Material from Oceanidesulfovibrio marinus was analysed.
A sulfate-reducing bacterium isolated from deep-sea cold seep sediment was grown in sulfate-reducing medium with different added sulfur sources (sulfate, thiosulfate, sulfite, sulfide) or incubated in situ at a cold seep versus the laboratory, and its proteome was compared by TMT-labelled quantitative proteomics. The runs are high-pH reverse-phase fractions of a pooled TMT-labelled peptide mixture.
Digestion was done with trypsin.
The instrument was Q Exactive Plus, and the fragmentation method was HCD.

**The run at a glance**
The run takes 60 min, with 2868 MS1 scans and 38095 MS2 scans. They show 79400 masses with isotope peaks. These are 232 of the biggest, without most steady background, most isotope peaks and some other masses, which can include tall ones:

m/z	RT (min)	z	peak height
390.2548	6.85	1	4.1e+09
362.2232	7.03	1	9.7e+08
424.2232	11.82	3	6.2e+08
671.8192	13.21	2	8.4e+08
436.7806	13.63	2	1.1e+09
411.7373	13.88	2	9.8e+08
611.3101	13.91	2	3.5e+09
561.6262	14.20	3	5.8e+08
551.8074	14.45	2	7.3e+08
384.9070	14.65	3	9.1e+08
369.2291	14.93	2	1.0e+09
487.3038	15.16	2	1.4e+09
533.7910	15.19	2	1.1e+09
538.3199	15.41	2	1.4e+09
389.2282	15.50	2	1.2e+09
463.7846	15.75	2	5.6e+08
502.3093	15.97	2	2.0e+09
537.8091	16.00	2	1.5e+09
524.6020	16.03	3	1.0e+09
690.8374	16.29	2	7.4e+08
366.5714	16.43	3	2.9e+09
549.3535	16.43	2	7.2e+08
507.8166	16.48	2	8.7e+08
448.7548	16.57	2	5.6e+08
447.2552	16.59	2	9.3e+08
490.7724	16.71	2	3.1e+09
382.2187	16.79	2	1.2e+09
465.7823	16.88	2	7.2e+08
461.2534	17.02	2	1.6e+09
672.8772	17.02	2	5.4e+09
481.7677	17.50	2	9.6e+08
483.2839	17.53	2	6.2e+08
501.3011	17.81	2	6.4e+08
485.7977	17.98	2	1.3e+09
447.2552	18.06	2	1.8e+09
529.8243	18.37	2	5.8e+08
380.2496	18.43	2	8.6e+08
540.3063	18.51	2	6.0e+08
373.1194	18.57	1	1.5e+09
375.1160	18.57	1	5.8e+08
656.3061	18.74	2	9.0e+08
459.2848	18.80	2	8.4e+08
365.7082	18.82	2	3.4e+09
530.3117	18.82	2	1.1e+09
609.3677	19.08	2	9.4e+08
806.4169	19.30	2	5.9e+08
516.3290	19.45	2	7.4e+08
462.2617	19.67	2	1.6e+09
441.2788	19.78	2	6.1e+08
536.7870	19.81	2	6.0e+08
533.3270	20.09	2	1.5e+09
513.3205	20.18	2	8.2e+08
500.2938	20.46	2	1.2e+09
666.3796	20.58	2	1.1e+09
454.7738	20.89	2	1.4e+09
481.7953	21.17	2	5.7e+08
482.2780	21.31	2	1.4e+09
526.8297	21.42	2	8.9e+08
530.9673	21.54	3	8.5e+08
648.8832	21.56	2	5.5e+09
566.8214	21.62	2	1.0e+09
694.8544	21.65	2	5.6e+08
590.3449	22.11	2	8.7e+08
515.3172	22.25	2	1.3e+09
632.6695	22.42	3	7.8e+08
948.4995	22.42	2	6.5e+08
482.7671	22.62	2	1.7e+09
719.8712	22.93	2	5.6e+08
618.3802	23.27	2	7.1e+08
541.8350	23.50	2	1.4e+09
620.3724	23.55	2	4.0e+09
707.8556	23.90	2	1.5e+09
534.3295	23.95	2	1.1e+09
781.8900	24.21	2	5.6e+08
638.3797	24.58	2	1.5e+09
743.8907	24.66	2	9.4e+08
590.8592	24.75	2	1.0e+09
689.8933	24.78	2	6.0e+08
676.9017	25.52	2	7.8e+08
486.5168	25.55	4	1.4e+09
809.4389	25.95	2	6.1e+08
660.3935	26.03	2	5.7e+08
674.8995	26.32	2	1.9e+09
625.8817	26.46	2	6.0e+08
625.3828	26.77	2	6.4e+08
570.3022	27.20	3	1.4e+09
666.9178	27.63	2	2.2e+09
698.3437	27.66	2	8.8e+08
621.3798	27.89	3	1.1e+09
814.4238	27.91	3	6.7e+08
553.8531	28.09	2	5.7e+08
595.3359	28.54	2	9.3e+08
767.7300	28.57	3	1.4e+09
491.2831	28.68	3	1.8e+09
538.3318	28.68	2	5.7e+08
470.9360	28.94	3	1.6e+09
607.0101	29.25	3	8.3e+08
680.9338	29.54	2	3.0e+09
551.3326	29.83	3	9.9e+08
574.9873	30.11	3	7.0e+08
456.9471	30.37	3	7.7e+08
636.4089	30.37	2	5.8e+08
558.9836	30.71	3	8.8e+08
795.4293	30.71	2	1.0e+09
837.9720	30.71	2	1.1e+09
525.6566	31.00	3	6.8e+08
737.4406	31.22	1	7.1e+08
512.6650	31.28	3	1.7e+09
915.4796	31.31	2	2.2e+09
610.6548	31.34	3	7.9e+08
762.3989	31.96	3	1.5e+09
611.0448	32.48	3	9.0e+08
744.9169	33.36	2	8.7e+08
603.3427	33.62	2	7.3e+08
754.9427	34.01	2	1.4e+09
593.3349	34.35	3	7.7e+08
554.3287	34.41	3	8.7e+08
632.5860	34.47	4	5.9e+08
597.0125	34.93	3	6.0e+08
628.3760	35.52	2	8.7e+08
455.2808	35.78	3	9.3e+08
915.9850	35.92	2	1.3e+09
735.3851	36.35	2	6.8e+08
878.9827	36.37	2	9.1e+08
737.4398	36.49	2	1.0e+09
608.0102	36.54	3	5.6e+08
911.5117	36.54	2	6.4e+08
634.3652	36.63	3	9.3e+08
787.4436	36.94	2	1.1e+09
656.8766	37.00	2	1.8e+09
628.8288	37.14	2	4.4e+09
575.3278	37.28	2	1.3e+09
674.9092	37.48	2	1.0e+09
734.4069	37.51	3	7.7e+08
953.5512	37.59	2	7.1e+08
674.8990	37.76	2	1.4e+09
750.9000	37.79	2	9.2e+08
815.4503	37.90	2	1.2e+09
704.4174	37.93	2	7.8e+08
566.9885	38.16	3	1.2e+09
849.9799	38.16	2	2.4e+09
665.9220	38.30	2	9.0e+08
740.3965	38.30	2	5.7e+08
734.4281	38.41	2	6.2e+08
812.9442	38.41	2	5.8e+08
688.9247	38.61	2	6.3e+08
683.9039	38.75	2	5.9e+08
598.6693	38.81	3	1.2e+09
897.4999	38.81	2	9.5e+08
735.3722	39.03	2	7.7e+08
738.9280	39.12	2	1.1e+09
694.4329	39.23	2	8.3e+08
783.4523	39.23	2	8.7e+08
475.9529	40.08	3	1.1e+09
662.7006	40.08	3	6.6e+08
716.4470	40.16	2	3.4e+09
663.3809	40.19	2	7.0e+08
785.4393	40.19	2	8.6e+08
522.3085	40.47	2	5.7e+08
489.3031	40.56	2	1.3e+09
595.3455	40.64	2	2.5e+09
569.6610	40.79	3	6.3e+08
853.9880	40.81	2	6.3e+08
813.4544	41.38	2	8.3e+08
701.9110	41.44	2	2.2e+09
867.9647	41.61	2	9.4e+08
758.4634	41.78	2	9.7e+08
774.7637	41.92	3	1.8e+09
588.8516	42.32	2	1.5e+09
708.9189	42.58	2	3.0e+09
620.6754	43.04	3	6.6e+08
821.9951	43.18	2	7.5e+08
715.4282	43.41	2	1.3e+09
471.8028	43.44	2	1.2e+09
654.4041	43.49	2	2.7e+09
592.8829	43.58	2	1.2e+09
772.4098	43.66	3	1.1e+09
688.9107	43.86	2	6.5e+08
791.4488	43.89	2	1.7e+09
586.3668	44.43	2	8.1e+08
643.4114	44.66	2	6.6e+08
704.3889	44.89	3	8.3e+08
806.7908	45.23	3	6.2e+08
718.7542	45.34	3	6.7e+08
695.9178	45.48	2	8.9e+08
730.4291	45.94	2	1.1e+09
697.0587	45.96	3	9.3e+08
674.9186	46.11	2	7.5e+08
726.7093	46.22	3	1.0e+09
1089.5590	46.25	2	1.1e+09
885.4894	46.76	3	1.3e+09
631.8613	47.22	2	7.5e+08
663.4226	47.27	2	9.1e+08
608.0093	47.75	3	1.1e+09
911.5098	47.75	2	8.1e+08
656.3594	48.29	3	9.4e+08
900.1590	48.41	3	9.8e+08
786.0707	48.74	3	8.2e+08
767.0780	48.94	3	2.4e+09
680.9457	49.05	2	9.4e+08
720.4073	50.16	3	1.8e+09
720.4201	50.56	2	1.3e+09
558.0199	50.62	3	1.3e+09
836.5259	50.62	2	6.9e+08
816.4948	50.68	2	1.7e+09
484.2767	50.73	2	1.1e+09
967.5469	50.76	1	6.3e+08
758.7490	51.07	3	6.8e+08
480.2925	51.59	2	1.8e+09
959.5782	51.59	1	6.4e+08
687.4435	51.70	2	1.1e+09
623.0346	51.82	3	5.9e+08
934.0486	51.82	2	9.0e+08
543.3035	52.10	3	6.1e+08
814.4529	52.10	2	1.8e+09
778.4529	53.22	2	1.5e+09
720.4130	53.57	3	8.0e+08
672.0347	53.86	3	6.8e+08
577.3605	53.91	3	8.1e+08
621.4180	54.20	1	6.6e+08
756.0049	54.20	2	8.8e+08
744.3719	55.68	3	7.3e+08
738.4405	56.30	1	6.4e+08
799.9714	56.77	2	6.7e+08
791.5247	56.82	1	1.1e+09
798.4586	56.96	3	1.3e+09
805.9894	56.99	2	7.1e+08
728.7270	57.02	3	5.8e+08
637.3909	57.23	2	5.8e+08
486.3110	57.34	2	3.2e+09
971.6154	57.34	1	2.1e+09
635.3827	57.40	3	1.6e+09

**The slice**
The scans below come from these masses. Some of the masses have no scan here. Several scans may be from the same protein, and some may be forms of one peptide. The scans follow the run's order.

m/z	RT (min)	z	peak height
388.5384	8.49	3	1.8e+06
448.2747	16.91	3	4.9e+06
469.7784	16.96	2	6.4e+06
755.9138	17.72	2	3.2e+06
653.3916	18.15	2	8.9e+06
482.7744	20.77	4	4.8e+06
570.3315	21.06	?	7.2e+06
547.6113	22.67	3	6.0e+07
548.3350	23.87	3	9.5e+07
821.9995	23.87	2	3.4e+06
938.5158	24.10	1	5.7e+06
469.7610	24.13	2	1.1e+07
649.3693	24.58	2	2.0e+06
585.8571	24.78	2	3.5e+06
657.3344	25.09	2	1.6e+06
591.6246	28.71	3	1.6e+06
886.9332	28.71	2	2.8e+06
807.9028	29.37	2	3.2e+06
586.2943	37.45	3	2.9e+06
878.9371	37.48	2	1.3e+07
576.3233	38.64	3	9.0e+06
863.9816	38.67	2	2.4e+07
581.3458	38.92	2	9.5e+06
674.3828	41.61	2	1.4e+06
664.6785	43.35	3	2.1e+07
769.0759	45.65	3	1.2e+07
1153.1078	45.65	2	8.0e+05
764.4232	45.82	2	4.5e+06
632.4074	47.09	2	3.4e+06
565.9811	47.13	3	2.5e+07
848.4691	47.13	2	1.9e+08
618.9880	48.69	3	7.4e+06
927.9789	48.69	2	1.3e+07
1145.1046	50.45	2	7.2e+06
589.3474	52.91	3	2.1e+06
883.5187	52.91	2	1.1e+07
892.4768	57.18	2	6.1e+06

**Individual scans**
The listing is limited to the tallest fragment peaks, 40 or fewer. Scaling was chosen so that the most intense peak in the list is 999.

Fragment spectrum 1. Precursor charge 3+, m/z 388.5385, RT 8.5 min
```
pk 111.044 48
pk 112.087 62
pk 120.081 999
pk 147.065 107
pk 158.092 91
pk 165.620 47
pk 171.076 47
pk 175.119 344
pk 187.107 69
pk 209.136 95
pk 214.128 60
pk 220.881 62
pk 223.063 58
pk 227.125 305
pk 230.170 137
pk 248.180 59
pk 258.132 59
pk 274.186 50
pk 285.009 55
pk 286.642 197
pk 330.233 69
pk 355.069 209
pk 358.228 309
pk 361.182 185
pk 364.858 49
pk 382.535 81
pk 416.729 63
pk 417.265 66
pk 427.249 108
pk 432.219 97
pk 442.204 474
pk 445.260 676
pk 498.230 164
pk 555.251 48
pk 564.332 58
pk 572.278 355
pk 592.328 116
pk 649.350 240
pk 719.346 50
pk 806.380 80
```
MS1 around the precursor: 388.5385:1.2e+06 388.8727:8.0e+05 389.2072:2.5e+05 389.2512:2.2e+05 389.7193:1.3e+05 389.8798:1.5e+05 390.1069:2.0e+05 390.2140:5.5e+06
Candidates:
* (tmt)-ASAMEAQAR | toss-up, 60%
Fragment annotation:
175.119 → y1
445.260 → y4
719.346 → b5
158.092 → y1-NH3
382.535 → p-H2O^3
112.087 → imm(R-NH3)
230.170 → intact tag

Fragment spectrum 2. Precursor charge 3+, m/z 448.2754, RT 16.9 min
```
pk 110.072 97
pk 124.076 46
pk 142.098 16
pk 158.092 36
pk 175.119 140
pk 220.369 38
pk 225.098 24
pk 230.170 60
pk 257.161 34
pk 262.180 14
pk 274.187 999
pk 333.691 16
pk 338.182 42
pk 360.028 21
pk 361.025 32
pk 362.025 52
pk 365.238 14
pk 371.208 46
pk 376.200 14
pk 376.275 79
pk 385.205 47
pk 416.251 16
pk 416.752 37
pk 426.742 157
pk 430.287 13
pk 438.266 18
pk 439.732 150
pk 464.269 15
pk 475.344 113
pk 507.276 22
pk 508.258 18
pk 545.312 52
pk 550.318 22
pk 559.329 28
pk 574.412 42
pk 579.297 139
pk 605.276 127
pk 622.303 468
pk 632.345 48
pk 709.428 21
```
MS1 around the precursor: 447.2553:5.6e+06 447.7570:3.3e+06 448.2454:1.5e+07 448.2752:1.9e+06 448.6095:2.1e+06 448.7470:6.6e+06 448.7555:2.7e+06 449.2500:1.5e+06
Candidates:
* (tmt)-TVDSHVVK(tmt) | very likely, 90%
Fragment annotation:
376.275 → y1
475.344 → y2
574.412 → y3
430.287 → b2
545.312 → b3
632.345 → b4
385.205 → b5^2
376.200 → b5-H2O^2
110.072 → imm(H)
230.170 → intact tag

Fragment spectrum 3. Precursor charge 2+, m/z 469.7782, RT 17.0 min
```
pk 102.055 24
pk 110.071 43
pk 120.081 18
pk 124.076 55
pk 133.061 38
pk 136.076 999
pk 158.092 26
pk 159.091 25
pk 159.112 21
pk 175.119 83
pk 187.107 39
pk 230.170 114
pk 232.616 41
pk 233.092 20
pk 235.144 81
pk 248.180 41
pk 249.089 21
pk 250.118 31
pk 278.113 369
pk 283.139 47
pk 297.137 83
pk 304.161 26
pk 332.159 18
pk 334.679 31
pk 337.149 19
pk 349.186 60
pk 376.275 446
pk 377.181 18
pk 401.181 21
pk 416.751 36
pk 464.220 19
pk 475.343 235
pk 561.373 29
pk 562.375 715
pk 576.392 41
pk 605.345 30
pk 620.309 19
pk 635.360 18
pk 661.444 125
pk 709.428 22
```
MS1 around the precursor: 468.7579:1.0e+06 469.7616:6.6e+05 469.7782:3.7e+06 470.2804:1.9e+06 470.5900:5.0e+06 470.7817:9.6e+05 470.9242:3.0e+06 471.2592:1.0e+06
Candidates:
* GGYVSVK(tmt) | very likely, 90%
Fragment annotation:
376.275 → y1
475.343 → y2
562.375 → y3
661.444 → y4
278.113 → b3
377.181 → b4
250.118 → a3
349.186 → a4
159.112 → internal VS-CO
187.107 → internal VS
136.076 → imm(Y)
230.170 → intact tag

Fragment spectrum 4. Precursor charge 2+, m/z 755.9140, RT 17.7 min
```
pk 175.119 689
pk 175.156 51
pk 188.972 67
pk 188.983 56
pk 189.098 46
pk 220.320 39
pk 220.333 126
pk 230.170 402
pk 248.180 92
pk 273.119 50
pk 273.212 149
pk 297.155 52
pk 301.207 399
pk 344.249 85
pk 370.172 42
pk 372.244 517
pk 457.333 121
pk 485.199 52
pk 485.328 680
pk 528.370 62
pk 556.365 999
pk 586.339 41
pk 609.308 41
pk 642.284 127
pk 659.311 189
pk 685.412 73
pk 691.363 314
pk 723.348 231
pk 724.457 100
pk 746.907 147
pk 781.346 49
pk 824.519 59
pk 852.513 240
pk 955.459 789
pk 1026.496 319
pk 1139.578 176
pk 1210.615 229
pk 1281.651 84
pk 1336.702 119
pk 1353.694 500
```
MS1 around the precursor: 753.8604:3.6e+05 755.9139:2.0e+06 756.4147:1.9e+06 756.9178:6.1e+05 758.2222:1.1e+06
Candidates:
* (tmt)-AALAPAQPSGQDR | near certain, 99%
Fragment annotation:
175.119 → y1
659.311 → y6
955.459 → y9
1026.496 → y10
1139.578 → y11
1210.615 → y12
301.207 → b1
372.244 → b2
485.328 → b3
556.365 → b4
724.457 → b6
852.513 → b7
1336.702 → b12
273.119 → y2-NH3
642.284 → y6-NH3
273.212 → a1
344.249 → a2
457.333 → a3
528.370 → a4
824.519 → a7
746.907 → p-H2O^2
297.155 → internal PAQ
370.172 → internal QPSG
485.199 → internal PSGQD
230.170 → intact tag

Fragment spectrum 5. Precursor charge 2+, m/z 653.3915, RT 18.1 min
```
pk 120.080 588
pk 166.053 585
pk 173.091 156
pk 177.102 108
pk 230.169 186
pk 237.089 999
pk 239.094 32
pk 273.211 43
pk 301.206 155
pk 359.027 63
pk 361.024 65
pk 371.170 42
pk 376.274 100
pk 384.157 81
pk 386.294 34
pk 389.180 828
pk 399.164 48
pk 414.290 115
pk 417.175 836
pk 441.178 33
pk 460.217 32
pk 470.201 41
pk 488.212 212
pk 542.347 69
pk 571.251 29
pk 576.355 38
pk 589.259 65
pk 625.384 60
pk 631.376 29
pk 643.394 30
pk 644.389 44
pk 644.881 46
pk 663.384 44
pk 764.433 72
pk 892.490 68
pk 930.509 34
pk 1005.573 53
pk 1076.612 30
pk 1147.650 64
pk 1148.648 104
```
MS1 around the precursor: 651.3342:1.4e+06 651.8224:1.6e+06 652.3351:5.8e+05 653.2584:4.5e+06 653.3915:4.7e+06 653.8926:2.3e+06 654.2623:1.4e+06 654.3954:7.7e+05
Candidates:
* (tmt)-AIQTSAEK(tmt) | near certain, 99%
Fragment annotation:
376.274 → y1
576.355 → y3
663.384 → y4
764.433 → y5
892.490 → y6
1005.573 → y7
301.206 → b1
414.290 → b2
542.347 → b3
643.394 → b4
930.509 → b7
625.384 → b4-H2O
273.211 → a1
386.294 → a2
644.389 → p-H2O^2
644.881 → p-NH3^2
230.169 → intact tag

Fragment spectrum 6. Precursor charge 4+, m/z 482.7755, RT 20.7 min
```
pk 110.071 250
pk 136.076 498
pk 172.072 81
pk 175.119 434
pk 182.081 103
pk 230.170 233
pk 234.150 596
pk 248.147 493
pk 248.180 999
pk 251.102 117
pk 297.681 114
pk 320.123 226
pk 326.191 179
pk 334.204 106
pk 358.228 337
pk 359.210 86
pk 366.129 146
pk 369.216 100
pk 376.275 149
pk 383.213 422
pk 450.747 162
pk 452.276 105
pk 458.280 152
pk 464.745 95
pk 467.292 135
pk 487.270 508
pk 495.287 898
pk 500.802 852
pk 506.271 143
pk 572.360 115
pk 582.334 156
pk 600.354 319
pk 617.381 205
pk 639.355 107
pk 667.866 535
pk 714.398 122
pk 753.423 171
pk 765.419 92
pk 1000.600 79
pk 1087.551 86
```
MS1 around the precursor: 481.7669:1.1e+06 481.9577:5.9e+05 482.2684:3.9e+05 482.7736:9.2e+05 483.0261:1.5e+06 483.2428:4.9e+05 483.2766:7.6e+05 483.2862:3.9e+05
Candidates: unidentified

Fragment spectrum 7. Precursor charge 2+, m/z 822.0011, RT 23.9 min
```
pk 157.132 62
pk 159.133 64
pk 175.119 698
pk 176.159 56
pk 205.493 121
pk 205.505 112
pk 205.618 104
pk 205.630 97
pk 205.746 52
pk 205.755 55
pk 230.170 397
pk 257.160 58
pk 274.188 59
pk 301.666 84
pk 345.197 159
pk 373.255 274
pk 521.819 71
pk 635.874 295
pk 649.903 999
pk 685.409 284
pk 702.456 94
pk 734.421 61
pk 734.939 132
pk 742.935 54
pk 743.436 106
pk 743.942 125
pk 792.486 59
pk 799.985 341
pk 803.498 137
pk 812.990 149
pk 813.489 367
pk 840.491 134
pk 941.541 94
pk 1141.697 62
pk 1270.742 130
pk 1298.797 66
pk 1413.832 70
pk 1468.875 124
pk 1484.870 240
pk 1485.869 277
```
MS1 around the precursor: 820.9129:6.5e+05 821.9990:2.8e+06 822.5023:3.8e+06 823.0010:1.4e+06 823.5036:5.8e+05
Candidates:
* (tmt)-DK(tmt)TPAAVEVVR | near certain, 99%
Fragment annotation:
175.119 → y1
274.188 → y2
373.255 → y3
743.436 → y7
840.491 → y8
941.541 → y9
1298.797 → y10
649.903 → y10^2
345.197 → b1
702.456 → b2
803.498 → b3
521.819 → b6^2
1141.697 → b7
1270.742 → b8
635.874 → b8^2
685.409 → b9^2
1468.875 → b10
734.939 → b10^2
257.160 → y2-NH3
812.990 → p-H2O^2
813.489 → p-NH3^2
230.170 → intact tag

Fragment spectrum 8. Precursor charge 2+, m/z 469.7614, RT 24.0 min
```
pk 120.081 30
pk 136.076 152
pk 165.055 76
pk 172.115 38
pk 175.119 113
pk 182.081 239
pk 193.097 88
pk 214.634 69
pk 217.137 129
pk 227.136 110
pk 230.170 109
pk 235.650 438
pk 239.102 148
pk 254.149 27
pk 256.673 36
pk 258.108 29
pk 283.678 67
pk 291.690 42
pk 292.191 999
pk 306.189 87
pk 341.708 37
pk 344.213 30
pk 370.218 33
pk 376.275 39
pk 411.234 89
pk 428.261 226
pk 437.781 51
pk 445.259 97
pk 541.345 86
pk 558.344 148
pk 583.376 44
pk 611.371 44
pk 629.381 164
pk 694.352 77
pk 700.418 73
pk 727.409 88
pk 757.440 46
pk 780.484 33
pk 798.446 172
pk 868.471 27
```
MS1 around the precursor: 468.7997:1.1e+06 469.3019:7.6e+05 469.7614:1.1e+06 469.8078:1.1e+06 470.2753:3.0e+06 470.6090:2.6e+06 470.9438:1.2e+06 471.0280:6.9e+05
Candidates:
* (tmt)-SQLAAGY | near certain, 98%
Fragment annotation:
182.081 → y1
239.102 → y2
445.259 → b2
558.344 → b3
629.381 → b4
700.418 → b5
757.440 → b6
611.371 → b4-H2O
136.076 → imm(Y)
230.170 → intact tag

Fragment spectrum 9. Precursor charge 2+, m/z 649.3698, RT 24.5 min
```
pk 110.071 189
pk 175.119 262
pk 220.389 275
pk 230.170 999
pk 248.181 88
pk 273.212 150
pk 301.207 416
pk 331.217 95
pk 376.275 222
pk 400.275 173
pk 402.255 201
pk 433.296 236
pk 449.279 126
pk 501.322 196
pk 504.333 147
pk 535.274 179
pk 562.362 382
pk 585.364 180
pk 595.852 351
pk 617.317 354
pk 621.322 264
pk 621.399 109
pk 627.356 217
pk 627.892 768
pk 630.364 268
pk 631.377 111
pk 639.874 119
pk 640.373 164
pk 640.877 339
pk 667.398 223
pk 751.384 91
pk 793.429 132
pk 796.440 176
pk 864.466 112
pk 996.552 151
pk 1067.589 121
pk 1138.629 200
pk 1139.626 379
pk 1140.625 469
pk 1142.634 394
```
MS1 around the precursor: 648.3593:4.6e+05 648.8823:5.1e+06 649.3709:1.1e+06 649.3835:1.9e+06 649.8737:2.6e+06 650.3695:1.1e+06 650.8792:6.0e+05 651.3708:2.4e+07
Candidates: none found
A peptide near this m/z would explain some peaks: (tmt)-ATVEYAGK(tmt) (2+, m/z 648.88): y1 376.275, b2 402.255, y2 433.296, b3 501.322, y3 504.333, b4 630.364, y4 667.398, b5 793.429, y5 796.440, b6 864.466, y7 996.552

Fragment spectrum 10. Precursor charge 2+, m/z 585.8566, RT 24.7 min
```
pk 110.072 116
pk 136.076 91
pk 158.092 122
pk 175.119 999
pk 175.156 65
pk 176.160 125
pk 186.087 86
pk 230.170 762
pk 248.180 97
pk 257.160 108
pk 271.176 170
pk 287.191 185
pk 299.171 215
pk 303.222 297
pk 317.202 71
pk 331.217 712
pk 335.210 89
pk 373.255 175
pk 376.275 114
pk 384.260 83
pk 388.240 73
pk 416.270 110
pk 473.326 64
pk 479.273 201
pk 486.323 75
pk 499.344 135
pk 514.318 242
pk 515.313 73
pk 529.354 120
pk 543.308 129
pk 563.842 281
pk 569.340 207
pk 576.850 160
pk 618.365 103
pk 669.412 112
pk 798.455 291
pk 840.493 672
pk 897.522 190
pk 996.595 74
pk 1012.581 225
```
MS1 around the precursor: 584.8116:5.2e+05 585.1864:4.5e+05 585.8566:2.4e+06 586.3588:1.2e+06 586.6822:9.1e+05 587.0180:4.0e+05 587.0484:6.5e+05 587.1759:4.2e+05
Compared with scan 7, the neutral mass is about 472.29 Da lighter. Recurring here: that scan's y1, y3 and y8. Moved by the same mass: scan 7's b3 to 331.217 (b1 here), b7 to 669.412 (b5 here), b8 to 798.455 (b6 here), b10 to 996.595 (b8 here).
Candidates:
* (tmt)-TPAAVEVVR | near certain, 99%
Fragment annotation:
175.119 → y1
373.255 → y3
840.493 → y8
331.217 → b1
669.412 → b5
798.455 → b6
897.522 → b7
996.595 → b8
158.092 → y1-NH3
257.160 → y2-NH3
303.222 → a1
576.850 → p-H2O^2
230.170 → intact tag

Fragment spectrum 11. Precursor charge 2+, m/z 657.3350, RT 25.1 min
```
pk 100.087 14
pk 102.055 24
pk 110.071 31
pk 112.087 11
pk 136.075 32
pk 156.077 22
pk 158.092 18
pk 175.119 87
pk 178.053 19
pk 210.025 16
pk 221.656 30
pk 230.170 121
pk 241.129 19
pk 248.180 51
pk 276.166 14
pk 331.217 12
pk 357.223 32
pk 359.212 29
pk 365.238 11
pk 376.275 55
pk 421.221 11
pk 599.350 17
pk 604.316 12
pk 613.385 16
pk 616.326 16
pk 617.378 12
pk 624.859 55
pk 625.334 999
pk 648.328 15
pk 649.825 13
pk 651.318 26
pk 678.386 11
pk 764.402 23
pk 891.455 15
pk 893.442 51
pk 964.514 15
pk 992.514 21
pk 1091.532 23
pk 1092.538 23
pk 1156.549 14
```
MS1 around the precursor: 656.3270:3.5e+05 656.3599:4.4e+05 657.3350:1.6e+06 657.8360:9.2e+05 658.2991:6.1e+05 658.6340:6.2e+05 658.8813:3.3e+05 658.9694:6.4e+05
Candidates:
* (tmt)-EYELEVM(ox)R | near certain, 99%
Fragment annotation:
175.119 → y1
421.221 → y3
359.212 → b1
651.318 → b3
764.402 → b4
893.442 → b5
992.514 → b6
158.092 → y1-NH3
357.223 → y3-CH4SO
599.350 → y5-CH4SO
891.455 → y7-CH4SO
331.217 → a1
964.514 → a6
625.334 → p-CH4SO^2
648.328 → p-H2O^2
102.055 → imm(E)
112.087 → imm(R-NH3)
136.075 → imm(Y)
230.170 → intact tag

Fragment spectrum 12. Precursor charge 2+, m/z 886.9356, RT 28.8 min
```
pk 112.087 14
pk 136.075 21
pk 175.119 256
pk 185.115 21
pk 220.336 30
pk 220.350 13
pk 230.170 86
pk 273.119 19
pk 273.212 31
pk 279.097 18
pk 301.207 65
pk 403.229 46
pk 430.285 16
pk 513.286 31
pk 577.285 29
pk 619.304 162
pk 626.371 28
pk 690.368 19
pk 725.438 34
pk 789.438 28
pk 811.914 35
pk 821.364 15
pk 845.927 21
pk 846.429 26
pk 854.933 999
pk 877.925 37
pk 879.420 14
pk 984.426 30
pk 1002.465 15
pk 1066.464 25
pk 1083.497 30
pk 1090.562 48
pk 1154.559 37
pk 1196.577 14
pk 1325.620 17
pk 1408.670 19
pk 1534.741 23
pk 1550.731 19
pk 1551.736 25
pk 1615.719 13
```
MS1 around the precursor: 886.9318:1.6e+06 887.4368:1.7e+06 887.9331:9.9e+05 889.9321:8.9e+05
Candidates:
* (tmt)-AM(ox)EIVYSDSELDR | near certain, 99%
Fragment annotation:
175.119 → y1
403.229 → y3
619.304 → y5
821.364 → y7
984.426 → y8
1083.497 → y9
1196.577 → y10
1325.620 → y11
301.207 → b1
577.285 → b3
690.368 → b4
789.438 → b5
1154.559 → b8
273.119 → y2-NH3
1066.464 → y9-NH3
513.286 → b3-CH4SO
626.371 → b4-CH4SO
725.438 → b5-CH4SO
1090.562 → b8-CH4SO
1534.741 → b12-CH4SO
273.212 → a1
854.933 → p-CH4SO^2
877.925 → p-H2O^2
112.087 → imm(R-NH3)
136.075 → imm(Y)
230.170 → intact tag

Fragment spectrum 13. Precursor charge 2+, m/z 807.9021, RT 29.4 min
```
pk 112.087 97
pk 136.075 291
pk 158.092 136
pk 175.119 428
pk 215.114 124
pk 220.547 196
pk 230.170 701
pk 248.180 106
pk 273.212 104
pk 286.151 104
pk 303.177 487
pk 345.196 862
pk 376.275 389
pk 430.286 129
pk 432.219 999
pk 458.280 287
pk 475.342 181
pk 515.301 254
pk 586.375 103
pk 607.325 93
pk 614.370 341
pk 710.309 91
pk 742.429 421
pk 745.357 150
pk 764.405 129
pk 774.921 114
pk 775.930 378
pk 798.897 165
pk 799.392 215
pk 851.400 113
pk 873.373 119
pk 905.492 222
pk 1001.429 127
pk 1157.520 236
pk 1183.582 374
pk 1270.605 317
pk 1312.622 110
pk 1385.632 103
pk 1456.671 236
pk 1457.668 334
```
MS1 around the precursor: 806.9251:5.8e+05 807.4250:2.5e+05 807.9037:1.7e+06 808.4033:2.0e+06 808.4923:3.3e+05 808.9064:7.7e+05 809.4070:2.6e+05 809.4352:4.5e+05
Candidates:
* (tmt)-DLGVQYYDEAGR | near certain, 99%
Fragment annotation:
175.119 → y1
303.177 → y3
432.219 → y4
710.309 → y6
873.373 → y7
1001.429 → y8
1157.520 → y10
1270.605 → y11
345.196 → b1
458.280 → b2
515.301 → b3
614.370 → b4
742.429 → b5
905.492 → b6
1183.582 → b8
1312.622 → b9
158.092 → y1-NH3
215.114 → y2-NH3
286.151 → y3-NH3
430.286 → a2
586.375 → a4
798.897 → p-H2O^2
799.392 → p-NH3^2
112.087 → imm(R-NH3)
136.075 → imm(Y)
230.170 → intact tag

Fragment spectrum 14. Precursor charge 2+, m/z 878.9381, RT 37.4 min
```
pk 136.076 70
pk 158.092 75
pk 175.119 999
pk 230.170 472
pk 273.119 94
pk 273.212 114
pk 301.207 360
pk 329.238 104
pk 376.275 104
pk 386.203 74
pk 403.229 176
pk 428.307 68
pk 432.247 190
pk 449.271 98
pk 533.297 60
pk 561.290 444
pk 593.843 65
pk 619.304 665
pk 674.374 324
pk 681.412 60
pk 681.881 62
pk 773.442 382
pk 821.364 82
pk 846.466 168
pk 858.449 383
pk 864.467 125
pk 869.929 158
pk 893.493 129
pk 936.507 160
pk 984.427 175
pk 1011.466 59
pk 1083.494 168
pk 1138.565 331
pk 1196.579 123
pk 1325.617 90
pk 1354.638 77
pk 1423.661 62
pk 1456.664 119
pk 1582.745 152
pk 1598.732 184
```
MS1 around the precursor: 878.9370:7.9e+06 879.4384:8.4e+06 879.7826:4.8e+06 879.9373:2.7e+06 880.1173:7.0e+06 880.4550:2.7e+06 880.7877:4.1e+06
Compared with scan 12, this peptide measures about 16.00 Da lighter. Shared peaks include that scan's y1, y3, y5, y7, y8, y9, y10 and y11. Shifted by that mass: scan 12's b3 to 561.290, b4 to 674.374, b5 to 773.442, b8 to 1138.565.
Candidates:
* (tmt)-AMEIVYSDSELDR | near certain, 99%
Fragment annotation:
175.119 → y1
403.229 → y3
619.304 → y5
821.364 → y7
984.427 → y8
1083.494 → y9
1196.579 → y10
1325.617 → y11
1456.664 → y12
301.207 → b1
432.247 → b2
561.290 → b3
674.374 → b4
773.442 → b5
936.507 → b6
1138.565 → b8
1354.638 → b10
1582.745 → b12
158.092 → y1-NH3
273.119 → y2-NH3
386.203 → y3-NH3
273.212 → a1
533.297 → a3
869.929 → p-H2O^2
136.076 → imm(Y)
230.170 → intact tag

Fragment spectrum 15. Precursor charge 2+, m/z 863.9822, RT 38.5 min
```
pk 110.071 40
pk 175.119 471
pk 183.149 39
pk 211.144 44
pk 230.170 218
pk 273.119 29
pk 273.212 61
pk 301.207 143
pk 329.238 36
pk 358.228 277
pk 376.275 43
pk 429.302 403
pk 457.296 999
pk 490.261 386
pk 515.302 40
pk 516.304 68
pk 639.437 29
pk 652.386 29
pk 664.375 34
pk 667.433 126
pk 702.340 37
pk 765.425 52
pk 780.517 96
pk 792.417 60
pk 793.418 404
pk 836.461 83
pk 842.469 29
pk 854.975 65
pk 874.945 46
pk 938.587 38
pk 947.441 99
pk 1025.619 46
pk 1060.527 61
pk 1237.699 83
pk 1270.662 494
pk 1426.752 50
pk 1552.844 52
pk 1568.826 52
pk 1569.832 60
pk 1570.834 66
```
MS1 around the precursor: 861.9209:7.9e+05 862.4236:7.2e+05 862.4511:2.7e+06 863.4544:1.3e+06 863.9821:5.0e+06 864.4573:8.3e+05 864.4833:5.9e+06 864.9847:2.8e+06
Candidates:
* (tmt)-AGVPIIGTSPDSIDR | near certain, 99%
Fragment annotation:
175.119 → y1
490.261 → y4
702.340 → y6
947.441 → y9
1060.527 → y10
1270.662 → y12
1426.752 → y14
301.207 → b1
358.228 → b2
457.296 → b3
667.433 → b5
780.517 → b6
938.587 → b8
1025.619 → b9
1237.699 → b11
1552.844 → b14
273.119 → y2-NH3
273.212 → a1
429.302 → a3
639.437 → a5
854.975 → p-H2O^2
183.149 → internal PI-CO
211.144 → internal PI
230.170 → intact tag

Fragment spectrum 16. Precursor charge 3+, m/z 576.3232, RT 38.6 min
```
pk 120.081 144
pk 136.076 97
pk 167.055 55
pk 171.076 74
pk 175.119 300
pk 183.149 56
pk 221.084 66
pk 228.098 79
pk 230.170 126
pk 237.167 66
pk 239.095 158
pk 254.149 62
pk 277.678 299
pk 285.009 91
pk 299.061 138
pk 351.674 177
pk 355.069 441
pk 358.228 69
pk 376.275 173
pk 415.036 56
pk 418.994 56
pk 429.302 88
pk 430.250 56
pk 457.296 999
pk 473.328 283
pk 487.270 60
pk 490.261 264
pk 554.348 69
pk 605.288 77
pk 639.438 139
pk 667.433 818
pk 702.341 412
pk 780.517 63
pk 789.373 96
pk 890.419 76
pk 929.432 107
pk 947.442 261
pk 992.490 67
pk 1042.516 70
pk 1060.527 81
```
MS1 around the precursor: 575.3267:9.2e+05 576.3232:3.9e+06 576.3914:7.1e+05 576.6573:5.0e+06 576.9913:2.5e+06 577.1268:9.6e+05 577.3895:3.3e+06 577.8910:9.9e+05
Same neutral mass as scan 15, in a different charge state and at about the same time. Recurring here: scan 15's b3, b5, b6, y1, y4, y6, y9 and y10.
Candidates:
* (tmt)-AGVPIIGTSPDSIDR | near certain, 99%
Fragment annotation:
175.119 → y1
490.261 → y4
605.288 → y5
702.341 → y6
351.674 → y6^2
789.373 → y7
890.419 → y8
947.442 → y9
1060.527 → y10
358.228 → b2
457.296 → b3
554.348 → b4
667.433 → b5
780.517 → b6
929.432 → y9-H2O
1042.516 → y10-H2O
429.302 → a3
639.438 → a5
254.149 → internal GVP
230.170 → intact tag

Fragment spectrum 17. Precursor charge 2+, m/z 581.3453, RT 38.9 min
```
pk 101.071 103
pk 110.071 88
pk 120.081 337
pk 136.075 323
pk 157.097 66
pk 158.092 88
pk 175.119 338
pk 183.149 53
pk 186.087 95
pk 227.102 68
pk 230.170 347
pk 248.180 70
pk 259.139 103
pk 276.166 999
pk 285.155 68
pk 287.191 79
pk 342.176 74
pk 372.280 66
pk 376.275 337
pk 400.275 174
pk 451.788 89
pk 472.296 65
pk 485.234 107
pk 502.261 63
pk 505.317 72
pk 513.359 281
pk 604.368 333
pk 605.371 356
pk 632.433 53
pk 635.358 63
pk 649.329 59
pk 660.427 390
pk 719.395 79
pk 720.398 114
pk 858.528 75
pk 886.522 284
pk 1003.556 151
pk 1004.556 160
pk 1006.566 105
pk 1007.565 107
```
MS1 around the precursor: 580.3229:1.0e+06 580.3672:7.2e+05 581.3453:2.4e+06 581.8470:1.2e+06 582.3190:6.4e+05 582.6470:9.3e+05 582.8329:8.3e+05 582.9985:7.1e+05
Candidates:
* (tmt)-GLLFPETR | near certain, 99%
Fragment annotation:
175.119 → y1
276.166 → y2
502.261 → y4
649.329 → y5
287.191 → b1
400.275 → b2
513.359 → b3
660.427 → b4
886.522 → b6
158.092 → y1-NH3
259.139 → y2-NH3
485.234 → y4-NH3
372.280 → a2
632.433 → a4
858.528 → a6
227.102 → internal PE
120.081 → imm(F)
230.170 → intact tag

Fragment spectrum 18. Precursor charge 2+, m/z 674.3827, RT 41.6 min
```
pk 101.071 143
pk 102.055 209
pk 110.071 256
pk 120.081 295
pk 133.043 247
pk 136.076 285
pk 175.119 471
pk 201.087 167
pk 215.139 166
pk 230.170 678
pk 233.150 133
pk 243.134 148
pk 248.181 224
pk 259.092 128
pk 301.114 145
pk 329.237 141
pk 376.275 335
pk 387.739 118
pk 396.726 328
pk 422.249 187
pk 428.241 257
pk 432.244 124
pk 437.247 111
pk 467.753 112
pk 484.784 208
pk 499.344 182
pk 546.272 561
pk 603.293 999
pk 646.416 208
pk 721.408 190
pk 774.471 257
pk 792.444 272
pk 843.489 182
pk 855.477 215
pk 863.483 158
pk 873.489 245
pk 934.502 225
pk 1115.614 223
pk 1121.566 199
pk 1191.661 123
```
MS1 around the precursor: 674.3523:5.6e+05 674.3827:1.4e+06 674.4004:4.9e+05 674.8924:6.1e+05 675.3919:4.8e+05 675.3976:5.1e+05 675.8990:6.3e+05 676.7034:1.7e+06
Candidates:
* (tmt)-ISTSGPTIEIT | toss-up, 60%
Fragment annotation:
233.150 → y2
873.489 → b7
1115.614 → b9
102.055 → y1-H2O
215.139 → y2-H2O
855.477 → b7-H2O
230.170 → intact tag

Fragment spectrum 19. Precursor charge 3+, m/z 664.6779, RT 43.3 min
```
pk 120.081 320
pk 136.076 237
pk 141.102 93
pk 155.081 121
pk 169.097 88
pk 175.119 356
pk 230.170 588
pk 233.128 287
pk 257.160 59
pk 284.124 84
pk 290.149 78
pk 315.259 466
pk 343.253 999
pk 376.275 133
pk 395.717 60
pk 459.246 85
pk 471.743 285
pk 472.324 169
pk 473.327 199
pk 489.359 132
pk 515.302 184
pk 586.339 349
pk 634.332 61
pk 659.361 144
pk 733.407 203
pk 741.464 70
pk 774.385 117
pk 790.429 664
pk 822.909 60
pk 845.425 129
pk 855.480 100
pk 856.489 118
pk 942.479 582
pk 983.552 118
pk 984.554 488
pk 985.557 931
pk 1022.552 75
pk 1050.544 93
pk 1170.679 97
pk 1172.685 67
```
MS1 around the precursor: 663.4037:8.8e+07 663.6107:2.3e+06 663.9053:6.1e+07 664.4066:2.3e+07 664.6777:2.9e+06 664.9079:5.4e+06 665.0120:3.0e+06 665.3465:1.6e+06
Candidates:
* (tmt)-GIDAFGPYPADTVFHR | near certain, 98%
Fragment annotation:
175.119 → y1
459.246 → y3
659.361 → y5
774.385 → y6
845.425 → y7
942.479 → y8
471.743 → y8^2
515.302 → b3
586.339 → b4
733.407 → b5
790.429 → b6
1050.544 → b8
1022.552 → a8
284.124 → internal PAD
120.081 → imm(F)
136.076 → imm(Y)
230.170 → intact tag

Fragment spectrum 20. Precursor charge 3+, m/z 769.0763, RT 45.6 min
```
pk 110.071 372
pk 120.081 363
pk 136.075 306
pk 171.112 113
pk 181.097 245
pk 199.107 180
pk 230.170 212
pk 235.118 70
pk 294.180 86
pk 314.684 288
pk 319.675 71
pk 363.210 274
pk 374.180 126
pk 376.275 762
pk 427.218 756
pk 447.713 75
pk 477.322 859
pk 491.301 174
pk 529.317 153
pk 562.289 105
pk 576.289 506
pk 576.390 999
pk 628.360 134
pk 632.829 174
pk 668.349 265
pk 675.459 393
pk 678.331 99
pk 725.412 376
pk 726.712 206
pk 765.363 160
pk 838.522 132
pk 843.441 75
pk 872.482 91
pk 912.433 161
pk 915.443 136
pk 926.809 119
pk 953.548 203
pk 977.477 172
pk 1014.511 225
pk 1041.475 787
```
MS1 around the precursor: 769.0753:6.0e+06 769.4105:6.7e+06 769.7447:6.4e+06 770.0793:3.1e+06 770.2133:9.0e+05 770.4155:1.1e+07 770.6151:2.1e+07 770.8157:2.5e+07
Candidates:
* (tmt)-ETM(ox)ASFEPTIDYVVTK(tmt) | near certain, 99%
Fragment annotation:
376.275 → y1
477.322 → y2
576.390 → y3
675.459 → y4
838.522 → y5
953.548 → y6
678.331 → b4
765.363 → b5
912.433 → b6
1041.475 → b7
977.477 → b7-CH4SO
171.112 → internal PT-CO
181.097 → internal PT-H2O
199.107 → internal PT
427.218 → internal PTID
120.081 → imm(F)
136.075 → imm(Y)
230.170 → intact tag

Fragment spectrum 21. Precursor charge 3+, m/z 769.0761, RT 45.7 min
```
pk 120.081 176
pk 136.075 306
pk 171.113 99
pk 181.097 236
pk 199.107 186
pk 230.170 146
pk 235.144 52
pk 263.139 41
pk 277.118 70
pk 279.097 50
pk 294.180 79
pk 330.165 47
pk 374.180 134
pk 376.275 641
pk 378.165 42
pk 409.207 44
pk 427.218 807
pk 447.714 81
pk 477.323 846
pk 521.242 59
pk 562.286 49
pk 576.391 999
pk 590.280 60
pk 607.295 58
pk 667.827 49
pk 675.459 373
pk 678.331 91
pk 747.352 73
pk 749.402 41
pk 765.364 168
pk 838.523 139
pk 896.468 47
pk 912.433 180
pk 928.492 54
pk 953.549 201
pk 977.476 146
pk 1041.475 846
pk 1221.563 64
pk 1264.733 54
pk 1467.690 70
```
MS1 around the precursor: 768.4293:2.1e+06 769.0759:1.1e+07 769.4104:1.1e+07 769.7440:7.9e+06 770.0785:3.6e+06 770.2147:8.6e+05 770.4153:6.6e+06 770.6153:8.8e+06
The same precursor as scan 20 and at about the same time. Recurring here: that scan's b6, b7, y1, y2, y3, y4, y5 and y6.
Candidates:
* (tmt)-ETM(ox)ASFEPTIDYVVTK(tmt) | near certain, 99%
Fragment annotation:
376.275 → y1
477.323 → y2
576.391 → y3
675.459 → y4
838.523 → y5
953.549 → y6
1264.733 → y9
607.295 → b3
678.331 → b4
765.364 → b5
912.433 → b6
1041.475 → b7
1467.690 → b11
747.352 → b5-H2O
977.476 → b7-CH4SO
1221.563 → b9-H2O
171.113 → internal PT-CO
181.097 → internal PT-H2O
199.107 → internal PT
235.144 → internal YV-CO
263.139 → internal YV
277.118 → internal FE
279.097 → internal DY
330.165 → internal TID
378.165 → internal DYV
427.218 → internal PTID
590.280 → internal PTIDY
120.081 → imm(F)
136.075 → imm(Y)
230.170 → intact tag

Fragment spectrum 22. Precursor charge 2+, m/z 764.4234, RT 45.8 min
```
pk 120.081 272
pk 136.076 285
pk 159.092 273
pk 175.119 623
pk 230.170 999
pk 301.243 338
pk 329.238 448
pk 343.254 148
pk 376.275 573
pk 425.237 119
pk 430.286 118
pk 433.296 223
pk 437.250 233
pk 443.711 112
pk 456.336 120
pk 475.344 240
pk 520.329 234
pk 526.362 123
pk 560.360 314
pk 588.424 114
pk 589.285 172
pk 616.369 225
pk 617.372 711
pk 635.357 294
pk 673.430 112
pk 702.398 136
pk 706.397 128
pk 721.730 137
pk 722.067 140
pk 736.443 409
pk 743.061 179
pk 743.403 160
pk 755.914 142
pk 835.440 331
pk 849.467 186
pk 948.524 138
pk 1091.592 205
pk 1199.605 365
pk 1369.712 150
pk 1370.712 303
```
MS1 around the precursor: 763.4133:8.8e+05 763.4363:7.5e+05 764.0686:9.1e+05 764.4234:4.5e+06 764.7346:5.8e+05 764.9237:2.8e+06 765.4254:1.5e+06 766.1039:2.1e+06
Candidates:
* (tmt)-VTSANFLEYVR | near certain, 99%
Fragment annotation:
175.119 → y1
437.250 → y3
1199.605 → y10
329.238 → b1
430.286 → b2
702.398 → b5
849.467 → b6
1091.592 → b8
301.243 → a1
755.914 → p-NH3^2
120.081 → imm(F)
136.076 → imm(Y)
230.170 → intact tag

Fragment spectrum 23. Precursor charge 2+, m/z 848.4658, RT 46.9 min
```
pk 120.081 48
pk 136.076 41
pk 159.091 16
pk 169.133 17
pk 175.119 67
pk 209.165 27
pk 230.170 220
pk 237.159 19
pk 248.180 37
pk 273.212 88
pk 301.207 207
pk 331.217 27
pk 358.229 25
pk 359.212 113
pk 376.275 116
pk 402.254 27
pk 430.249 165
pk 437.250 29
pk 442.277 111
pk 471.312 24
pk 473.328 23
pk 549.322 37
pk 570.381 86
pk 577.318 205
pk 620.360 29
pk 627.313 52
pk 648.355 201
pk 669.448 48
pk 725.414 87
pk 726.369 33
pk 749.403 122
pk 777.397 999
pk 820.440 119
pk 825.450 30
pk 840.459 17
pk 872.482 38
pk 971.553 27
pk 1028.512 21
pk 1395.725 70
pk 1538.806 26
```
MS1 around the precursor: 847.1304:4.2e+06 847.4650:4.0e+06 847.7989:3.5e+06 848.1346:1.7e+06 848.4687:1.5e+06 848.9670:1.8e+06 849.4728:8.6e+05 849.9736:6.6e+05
Candidates:
* (tmt)-APVTSANFLEYVR | very likely, 90%
Fragment annotation:
175.119 → y1
437.250 → y3
1395.725 → y12
301.207 → b1
273.212 → a1
120.081 → imm(F)
136.076 → imm(Y)
230.170 → intact tag

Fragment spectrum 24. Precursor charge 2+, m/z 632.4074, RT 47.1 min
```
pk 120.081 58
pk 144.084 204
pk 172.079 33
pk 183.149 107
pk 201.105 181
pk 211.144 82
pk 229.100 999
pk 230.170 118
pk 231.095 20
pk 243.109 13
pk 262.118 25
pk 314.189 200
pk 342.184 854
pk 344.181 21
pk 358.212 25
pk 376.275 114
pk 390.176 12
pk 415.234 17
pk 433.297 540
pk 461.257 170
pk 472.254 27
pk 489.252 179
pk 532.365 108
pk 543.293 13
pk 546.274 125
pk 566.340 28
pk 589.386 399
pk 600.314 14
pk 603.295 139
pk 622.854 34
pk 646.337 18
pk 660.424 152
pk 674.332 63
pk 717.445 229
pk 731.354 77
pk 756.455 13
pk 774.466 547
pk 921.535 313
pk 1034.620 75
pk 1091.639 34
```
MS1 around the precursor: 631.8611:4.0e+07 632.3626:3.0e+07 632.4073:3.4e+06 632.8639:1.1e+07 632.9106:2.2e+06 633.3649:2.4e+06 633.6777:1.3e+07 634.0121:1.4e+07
Candidates:
* (tmt)-ALFVIDK(tmt) | very likely, 90%
Fragment annotation:
376.275 → y1
660.424 → b4
120.081 → imm(F)
230.170 → intact tag

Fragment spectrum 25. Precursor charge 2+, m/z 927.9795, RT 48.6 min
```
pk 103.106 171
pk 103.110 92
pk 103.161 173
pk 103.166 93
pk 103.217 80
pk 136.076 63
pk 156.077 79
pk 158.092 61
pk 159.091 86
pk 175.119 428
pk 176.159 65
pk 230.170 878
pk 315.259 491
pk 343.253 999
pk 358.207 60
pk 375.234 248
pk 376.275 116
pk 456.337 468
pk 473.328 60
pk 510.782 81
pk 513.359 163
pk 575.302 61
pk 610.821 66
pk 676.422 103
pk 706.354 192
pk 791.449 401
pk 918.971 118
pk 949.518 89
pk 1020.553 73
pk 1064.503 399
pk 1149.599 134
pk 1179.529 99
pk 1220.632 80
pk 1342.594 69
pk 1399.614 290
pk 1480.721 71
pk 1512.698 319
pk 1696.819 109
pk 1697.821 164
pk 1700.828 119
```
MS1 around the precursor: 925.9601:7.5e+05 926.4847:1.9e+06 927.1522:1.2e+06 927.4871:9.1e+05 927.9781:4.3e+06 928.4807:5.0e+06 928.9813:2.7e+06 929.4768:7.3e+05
Candidates:
* (tmt)-ILGYDSAAEAMESLR | near certain, 99%
Fragment annotation:
175.119 → y1
375.234 → y3
706.354 → y6
1064.503 → y10
1179.529 → y11
1342.594 → y12
1399.614 → y13
1512.698 → y14
343.253 → b1
456.337 → b2
513.359 → b3
676.422 → b4
791.449 → b5
949.518 → b7
1020.553 → b8
1149.599 → b9
1220.632 → b10
1480.721 → b12
158.092 → y1-NH3
358.207 → y3-NH3
315.259 → a1
918.971 → p-H2O^2
136.076 → imm(Y)
230.170 → intact tag

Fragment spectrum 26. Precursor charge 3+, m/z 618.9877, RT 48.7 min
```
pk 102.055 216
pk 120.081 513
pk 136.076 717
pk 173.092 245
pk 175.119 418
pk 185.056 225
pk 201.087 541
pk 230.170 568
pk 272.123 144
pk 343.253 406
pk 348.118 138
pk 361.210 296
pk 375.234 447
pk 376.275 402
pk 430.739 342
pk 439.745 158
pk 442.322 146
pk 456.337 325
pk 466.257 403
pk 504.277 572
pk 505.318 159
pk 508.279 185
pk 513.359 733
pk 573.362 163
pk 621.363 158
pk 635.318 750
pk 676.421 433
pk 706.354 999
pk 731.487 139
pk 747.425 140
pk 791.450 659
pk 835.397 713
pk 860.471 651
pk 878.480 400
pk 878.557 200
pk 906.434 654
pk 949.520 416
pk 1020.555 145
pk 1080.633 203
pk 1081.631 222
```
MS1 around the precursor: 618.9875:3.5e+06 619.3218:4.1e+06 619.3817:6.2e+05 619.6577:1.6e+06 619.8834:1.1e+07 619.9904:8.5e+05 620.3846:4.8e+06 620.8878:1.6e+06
Same neutral mass as scan 25, in a different charge state and at about the same time. Shared peaks include scan 25's b3, b4, b5, b7, b8, y1, y3 and y6.
Candidates:
* (tmt)-ILGYDSAAEAMESLR | near certain, 99%
Fragment annotation:
175.119 → y1
375.234 → y3
504.277 → y4
635.318 → y5
706.354 → y6
835.397 → y7
906.434 → y8
343.253 → b1
456.337 → b2
513.359 → b3
676.421 → b4
791.450 → b5
878.480 → b6
949.520 → b7
1020.555 → b8
860.471 → b6-H2O
173.092 → internal AE-CO
201.087 → internal AE
272.123 → internal AAE
102.055 → imm(E)
136.076 → imm(Y)
230.170 → intact tag

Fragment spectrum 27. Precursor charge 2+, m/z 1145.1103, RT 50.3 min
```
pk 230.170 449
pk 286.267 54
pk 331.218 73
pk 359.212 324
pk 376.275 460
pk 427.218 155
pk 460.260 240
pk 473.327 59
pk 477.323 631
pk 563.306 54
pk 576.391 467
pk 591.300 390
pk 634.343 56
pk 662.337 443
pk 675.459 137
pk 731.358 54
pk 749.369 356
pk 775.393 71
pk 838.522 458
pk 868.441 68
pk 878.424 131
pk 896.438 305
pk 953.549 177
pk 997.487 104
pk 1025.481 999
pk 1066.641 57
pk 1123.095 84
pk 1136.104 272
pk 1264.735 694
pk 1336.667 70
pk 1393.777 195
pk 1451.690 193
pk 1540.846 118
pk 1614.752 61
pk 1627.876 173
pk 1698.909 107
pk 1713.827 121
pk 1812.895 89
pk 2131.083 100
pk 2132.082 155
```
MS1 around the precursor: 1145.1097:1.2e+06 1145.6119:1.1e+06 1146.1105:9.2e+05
Against scan 21, the neutral mass is about 16.00 Da lighter. The peaks in common include scan 21's y1, y2, y3, y4, y5, y6 and y9. Moved by the same mass: scan 21's b3 to 591.300, b4 to 662.337, b5 to 749.369, b6 to 896.438, b7 to 1025.481.
Candidates:
* (tmt)-ETMASFEPTIDYVVTK(tmt) | near certain, 99%
Fragment annotation:
376.275 → y1
477.323 → y2
576.391 → y3
675.459 → y4
838.522 → y5
953.549 → y6
1066.641 → y7
1264.735 → y9
1393.777 → y10
1540.846 → y11
1627.876 → y12
1698.909 → y13
359.212 → b1
460.260 → b2
591.300 → b3
662.337 → b4
749.369 → b5
896.438 → b6
1025.481 → b7
1336.667 → b10
1451.690 → b11
1614.752 → b12
1713.827 → b13
1812.895 → b14
731.358 → b5-H2O
878.424 → b6-H2O
331.218 → a1
563.306 → a3
634.343 → a4
868.441 → a6
997.487 → a7
1136.104 → p-H2O^2
427.218 → internal PTID
230.170 → intact tag

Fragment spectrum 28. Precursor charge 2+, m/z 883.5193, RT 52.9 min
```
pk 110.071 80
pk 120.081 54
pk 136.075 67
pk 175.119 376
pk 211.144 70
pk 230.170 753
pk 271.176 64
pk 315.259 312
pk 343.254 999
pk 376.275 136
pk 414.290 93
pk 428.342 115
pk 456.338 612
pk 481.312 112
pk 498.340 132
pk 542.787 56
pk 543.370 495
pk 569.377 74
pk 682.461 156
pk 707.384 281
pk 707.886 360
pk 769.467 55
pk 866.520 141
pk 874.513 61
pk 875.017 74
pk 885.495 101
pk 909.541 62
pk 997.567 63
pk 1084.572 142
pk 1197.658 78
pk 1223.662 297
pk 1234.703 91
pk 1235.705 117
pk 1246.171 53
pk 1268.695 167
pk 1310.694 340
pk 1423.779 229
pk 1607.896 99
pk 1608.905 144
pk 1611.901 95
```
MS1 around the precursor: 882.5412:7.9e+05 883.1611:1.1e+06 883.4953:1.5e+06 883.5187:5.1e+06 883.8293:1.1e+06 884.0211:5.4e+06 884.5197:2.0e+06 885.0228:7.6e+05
Candidates:
* (tmt)-LISPEDAELAPILR | near certain, 99%
Fragment annotation:
175.119 → y1
498.340 → y4
569.377 → y5
682.461 → y6
997.567 → y9
1223.662 → y11
1310.694 → y12
1423.779 → y13
343.254 → b1
456.338 → b2
543.370 → b3
769.467 → b5
1084.572 → b8
1197.658 → b9
1268.695 → b10
271.176 → y2-NH3
481.312 → y4-NH3
315.259 → a1
428.342 → a2
874.513 → p-H2O^2
211.144 → internal PI
230.170 → intact tag
875.017 → p-H2O^2 13C

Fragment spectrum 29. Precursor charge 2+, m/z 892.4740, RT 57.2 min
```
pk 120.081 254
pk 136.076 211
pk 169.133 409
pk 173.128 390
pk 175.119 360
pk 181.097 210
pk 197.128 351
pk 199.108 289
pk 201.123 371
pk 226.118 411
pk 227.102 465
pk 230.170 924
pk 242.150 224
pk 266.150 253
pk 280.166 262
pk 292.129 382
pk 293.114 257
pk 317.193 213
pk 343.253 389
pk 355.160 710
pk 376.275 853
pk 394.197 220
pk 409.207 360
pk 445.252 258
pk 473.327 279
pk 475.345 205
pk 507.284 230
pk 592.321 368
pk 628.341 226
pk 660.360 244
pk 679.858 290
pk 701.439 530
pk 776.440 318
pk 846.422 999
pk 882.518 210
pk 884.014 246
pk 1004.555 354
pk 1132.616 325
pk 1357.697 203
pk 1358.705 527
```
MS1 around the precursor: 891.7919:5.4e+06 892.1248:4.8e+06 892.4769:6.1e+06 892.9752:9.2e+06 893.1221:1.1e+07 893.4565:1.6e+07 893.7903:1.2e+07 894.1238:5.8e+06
Candidates: no reliable match

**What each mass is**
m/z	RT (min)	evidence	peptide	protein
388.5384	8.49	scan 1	(tmt)-ASAMEAQAR (uncertain)	SprA-related family protein (A0ABX6NNK6), if the peptide is right
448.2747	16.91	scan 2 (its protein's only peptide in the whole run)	(tmt)-TVDSHVVK(tmt)	DNA-binding response regulator (A0A6P1ZGI1) (rests on one peptide)
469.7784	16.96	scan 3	GGYVSVK(tmt)	carB
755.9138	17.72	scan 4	(tmt)-AALAPAQPSGQDR	SprA-related family protein (A0ABX6NNK6)
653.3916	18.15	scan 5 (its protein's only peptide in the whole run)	(tmt)-AIQTSAEK(tmt)	Chemotaxis protein (A0A6P1ZGZ8) (rests on one peptide)
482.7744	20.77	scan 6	unknown	-
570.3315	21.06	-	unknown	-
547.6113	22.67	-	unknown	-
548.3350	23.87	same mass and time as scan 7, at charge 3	(tmt)-DK(tmt)TPAAVEVVR	carB
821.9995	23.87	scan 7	(tmt)-DK(tmt)TPAAVEVVR	carB
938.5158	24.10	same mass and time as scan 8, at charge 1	(tmt)-SQLAAGY	carB
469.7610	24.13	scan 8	(tmt)-SQLAAGY	carB
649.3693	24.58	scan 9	unknown	-
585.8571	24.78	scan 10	(tmt)-TPAAVEVVR	carB
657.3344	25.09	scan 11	(tmt)-EYELEVM(ox)R	carB
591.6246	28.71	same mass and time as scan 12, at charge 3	(tmt)-AM(ox)EIVYSDSELDR	carB
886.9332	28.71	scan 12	(tmt)-AM(ox)EIVYSDSELDR	carB
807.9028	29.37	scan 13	(tmt)-DLGVQYYDEAGR	PAS domain S-box protein (A0ABX6NF12)
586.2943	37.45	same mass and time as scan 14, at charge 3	(tmt)-AMEIVYSDSELDR	carB
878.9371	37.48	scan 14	(tmt)-AMEIVYSDSELDR	carB
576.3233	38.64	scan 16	(tmt)-AGVPIIGTSPDSIDR	carB
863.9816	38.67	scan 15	(tmt)-AGVPIIGTSPDSIDR	carB
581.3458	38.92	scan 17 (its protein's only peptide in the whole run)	(tmt)-GLLFPETR	NUDIX domain-containing protein (A0ABX6NC00) (rests on one peptide)
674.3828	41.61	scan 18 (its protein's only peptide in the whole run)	(tmt)-ISTSGPTIEIT (uncertain)	Amphi-Trp domain-containing protein (A0A6P1ZLQ3), if the peptide is right (rests on one peptide)
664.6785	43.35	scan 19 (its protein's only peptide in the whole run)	(tmt)-GIDAFGPYPADTVFHR	pdxA (rests on one peptide)
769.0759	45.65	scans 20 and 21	(tmt)-ETM(ox)ASFEPTIDYVVTK(tmt)	carB
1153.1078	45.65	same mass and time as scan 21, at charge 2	(tmt)-ETM(ox)ASFEPTIDYVVTK(tmt)	carB
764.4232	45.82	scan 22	(tmt)-VTSANFLEYVR	Peptidyl-prolyl cis-trans isomerase (A0A6P1ZFC3)
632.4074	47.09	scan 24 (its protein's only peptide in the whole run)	(tmt)-ALFVIDK(tmt)	Peroxiredoxin (A0ABX6NI79) (rests on one peptide)
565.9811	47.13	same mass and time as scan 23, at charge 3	(tmt)-APVTSANFLEYVR	Peptidyl-prolyl cis-trans isomerase (A0A6P1ZFC3)
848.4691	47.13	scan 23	(tmt)-APVTSANFLEYVR	Peptidyl-prolyl cis-trans isomerase (A0A6P1ZFC3)
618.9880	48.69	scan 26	(tmt)-ILGYDSAAEAMESLR	PAS domain S-box protein (A0ABX6NF12)
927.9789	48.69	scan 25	(tmt)-ILGYDSAAEAMESLR	PAS domain S-box protein (A0ABX6NF12)
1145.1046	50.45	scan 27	(tmt)-ETMASFEPTIDYVVTK(tmt)	carB
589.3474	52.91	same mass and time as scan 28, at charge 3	(tmt)-LISPEDAELAPILR	carB
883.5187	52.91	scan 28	(tmt)-LISPEDAELAPILR	carB
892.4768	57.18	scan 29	unknown	-

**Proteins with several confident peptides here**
- Scans 3, 7, 8, 10, 11, 12, 14, 15, 16, 20, 21, 27 and 28: 9 peptides of Carbamoyl phosphate synthase large chain (carB, A0ABX6NID7). These scans cover residues 215-222, 342-357, 491-504, 670-684, 737-749, 903-909, 949-955 and 971-981 of its 1095 residues.
- Scans 13, 25 and 26: 2 peptides of PAS domain S-box protein (E8L03_08070, A0ABX6NF12). These scans cover residues 168-194 of its 372 residues.
- Scans 22 and 23: 2 peptides of Peptidyl-prolyl cis-trans isomerase (DQK91_13700, A0A6P1ZFC3). These scans cover residues 20-32 of its 168 residues.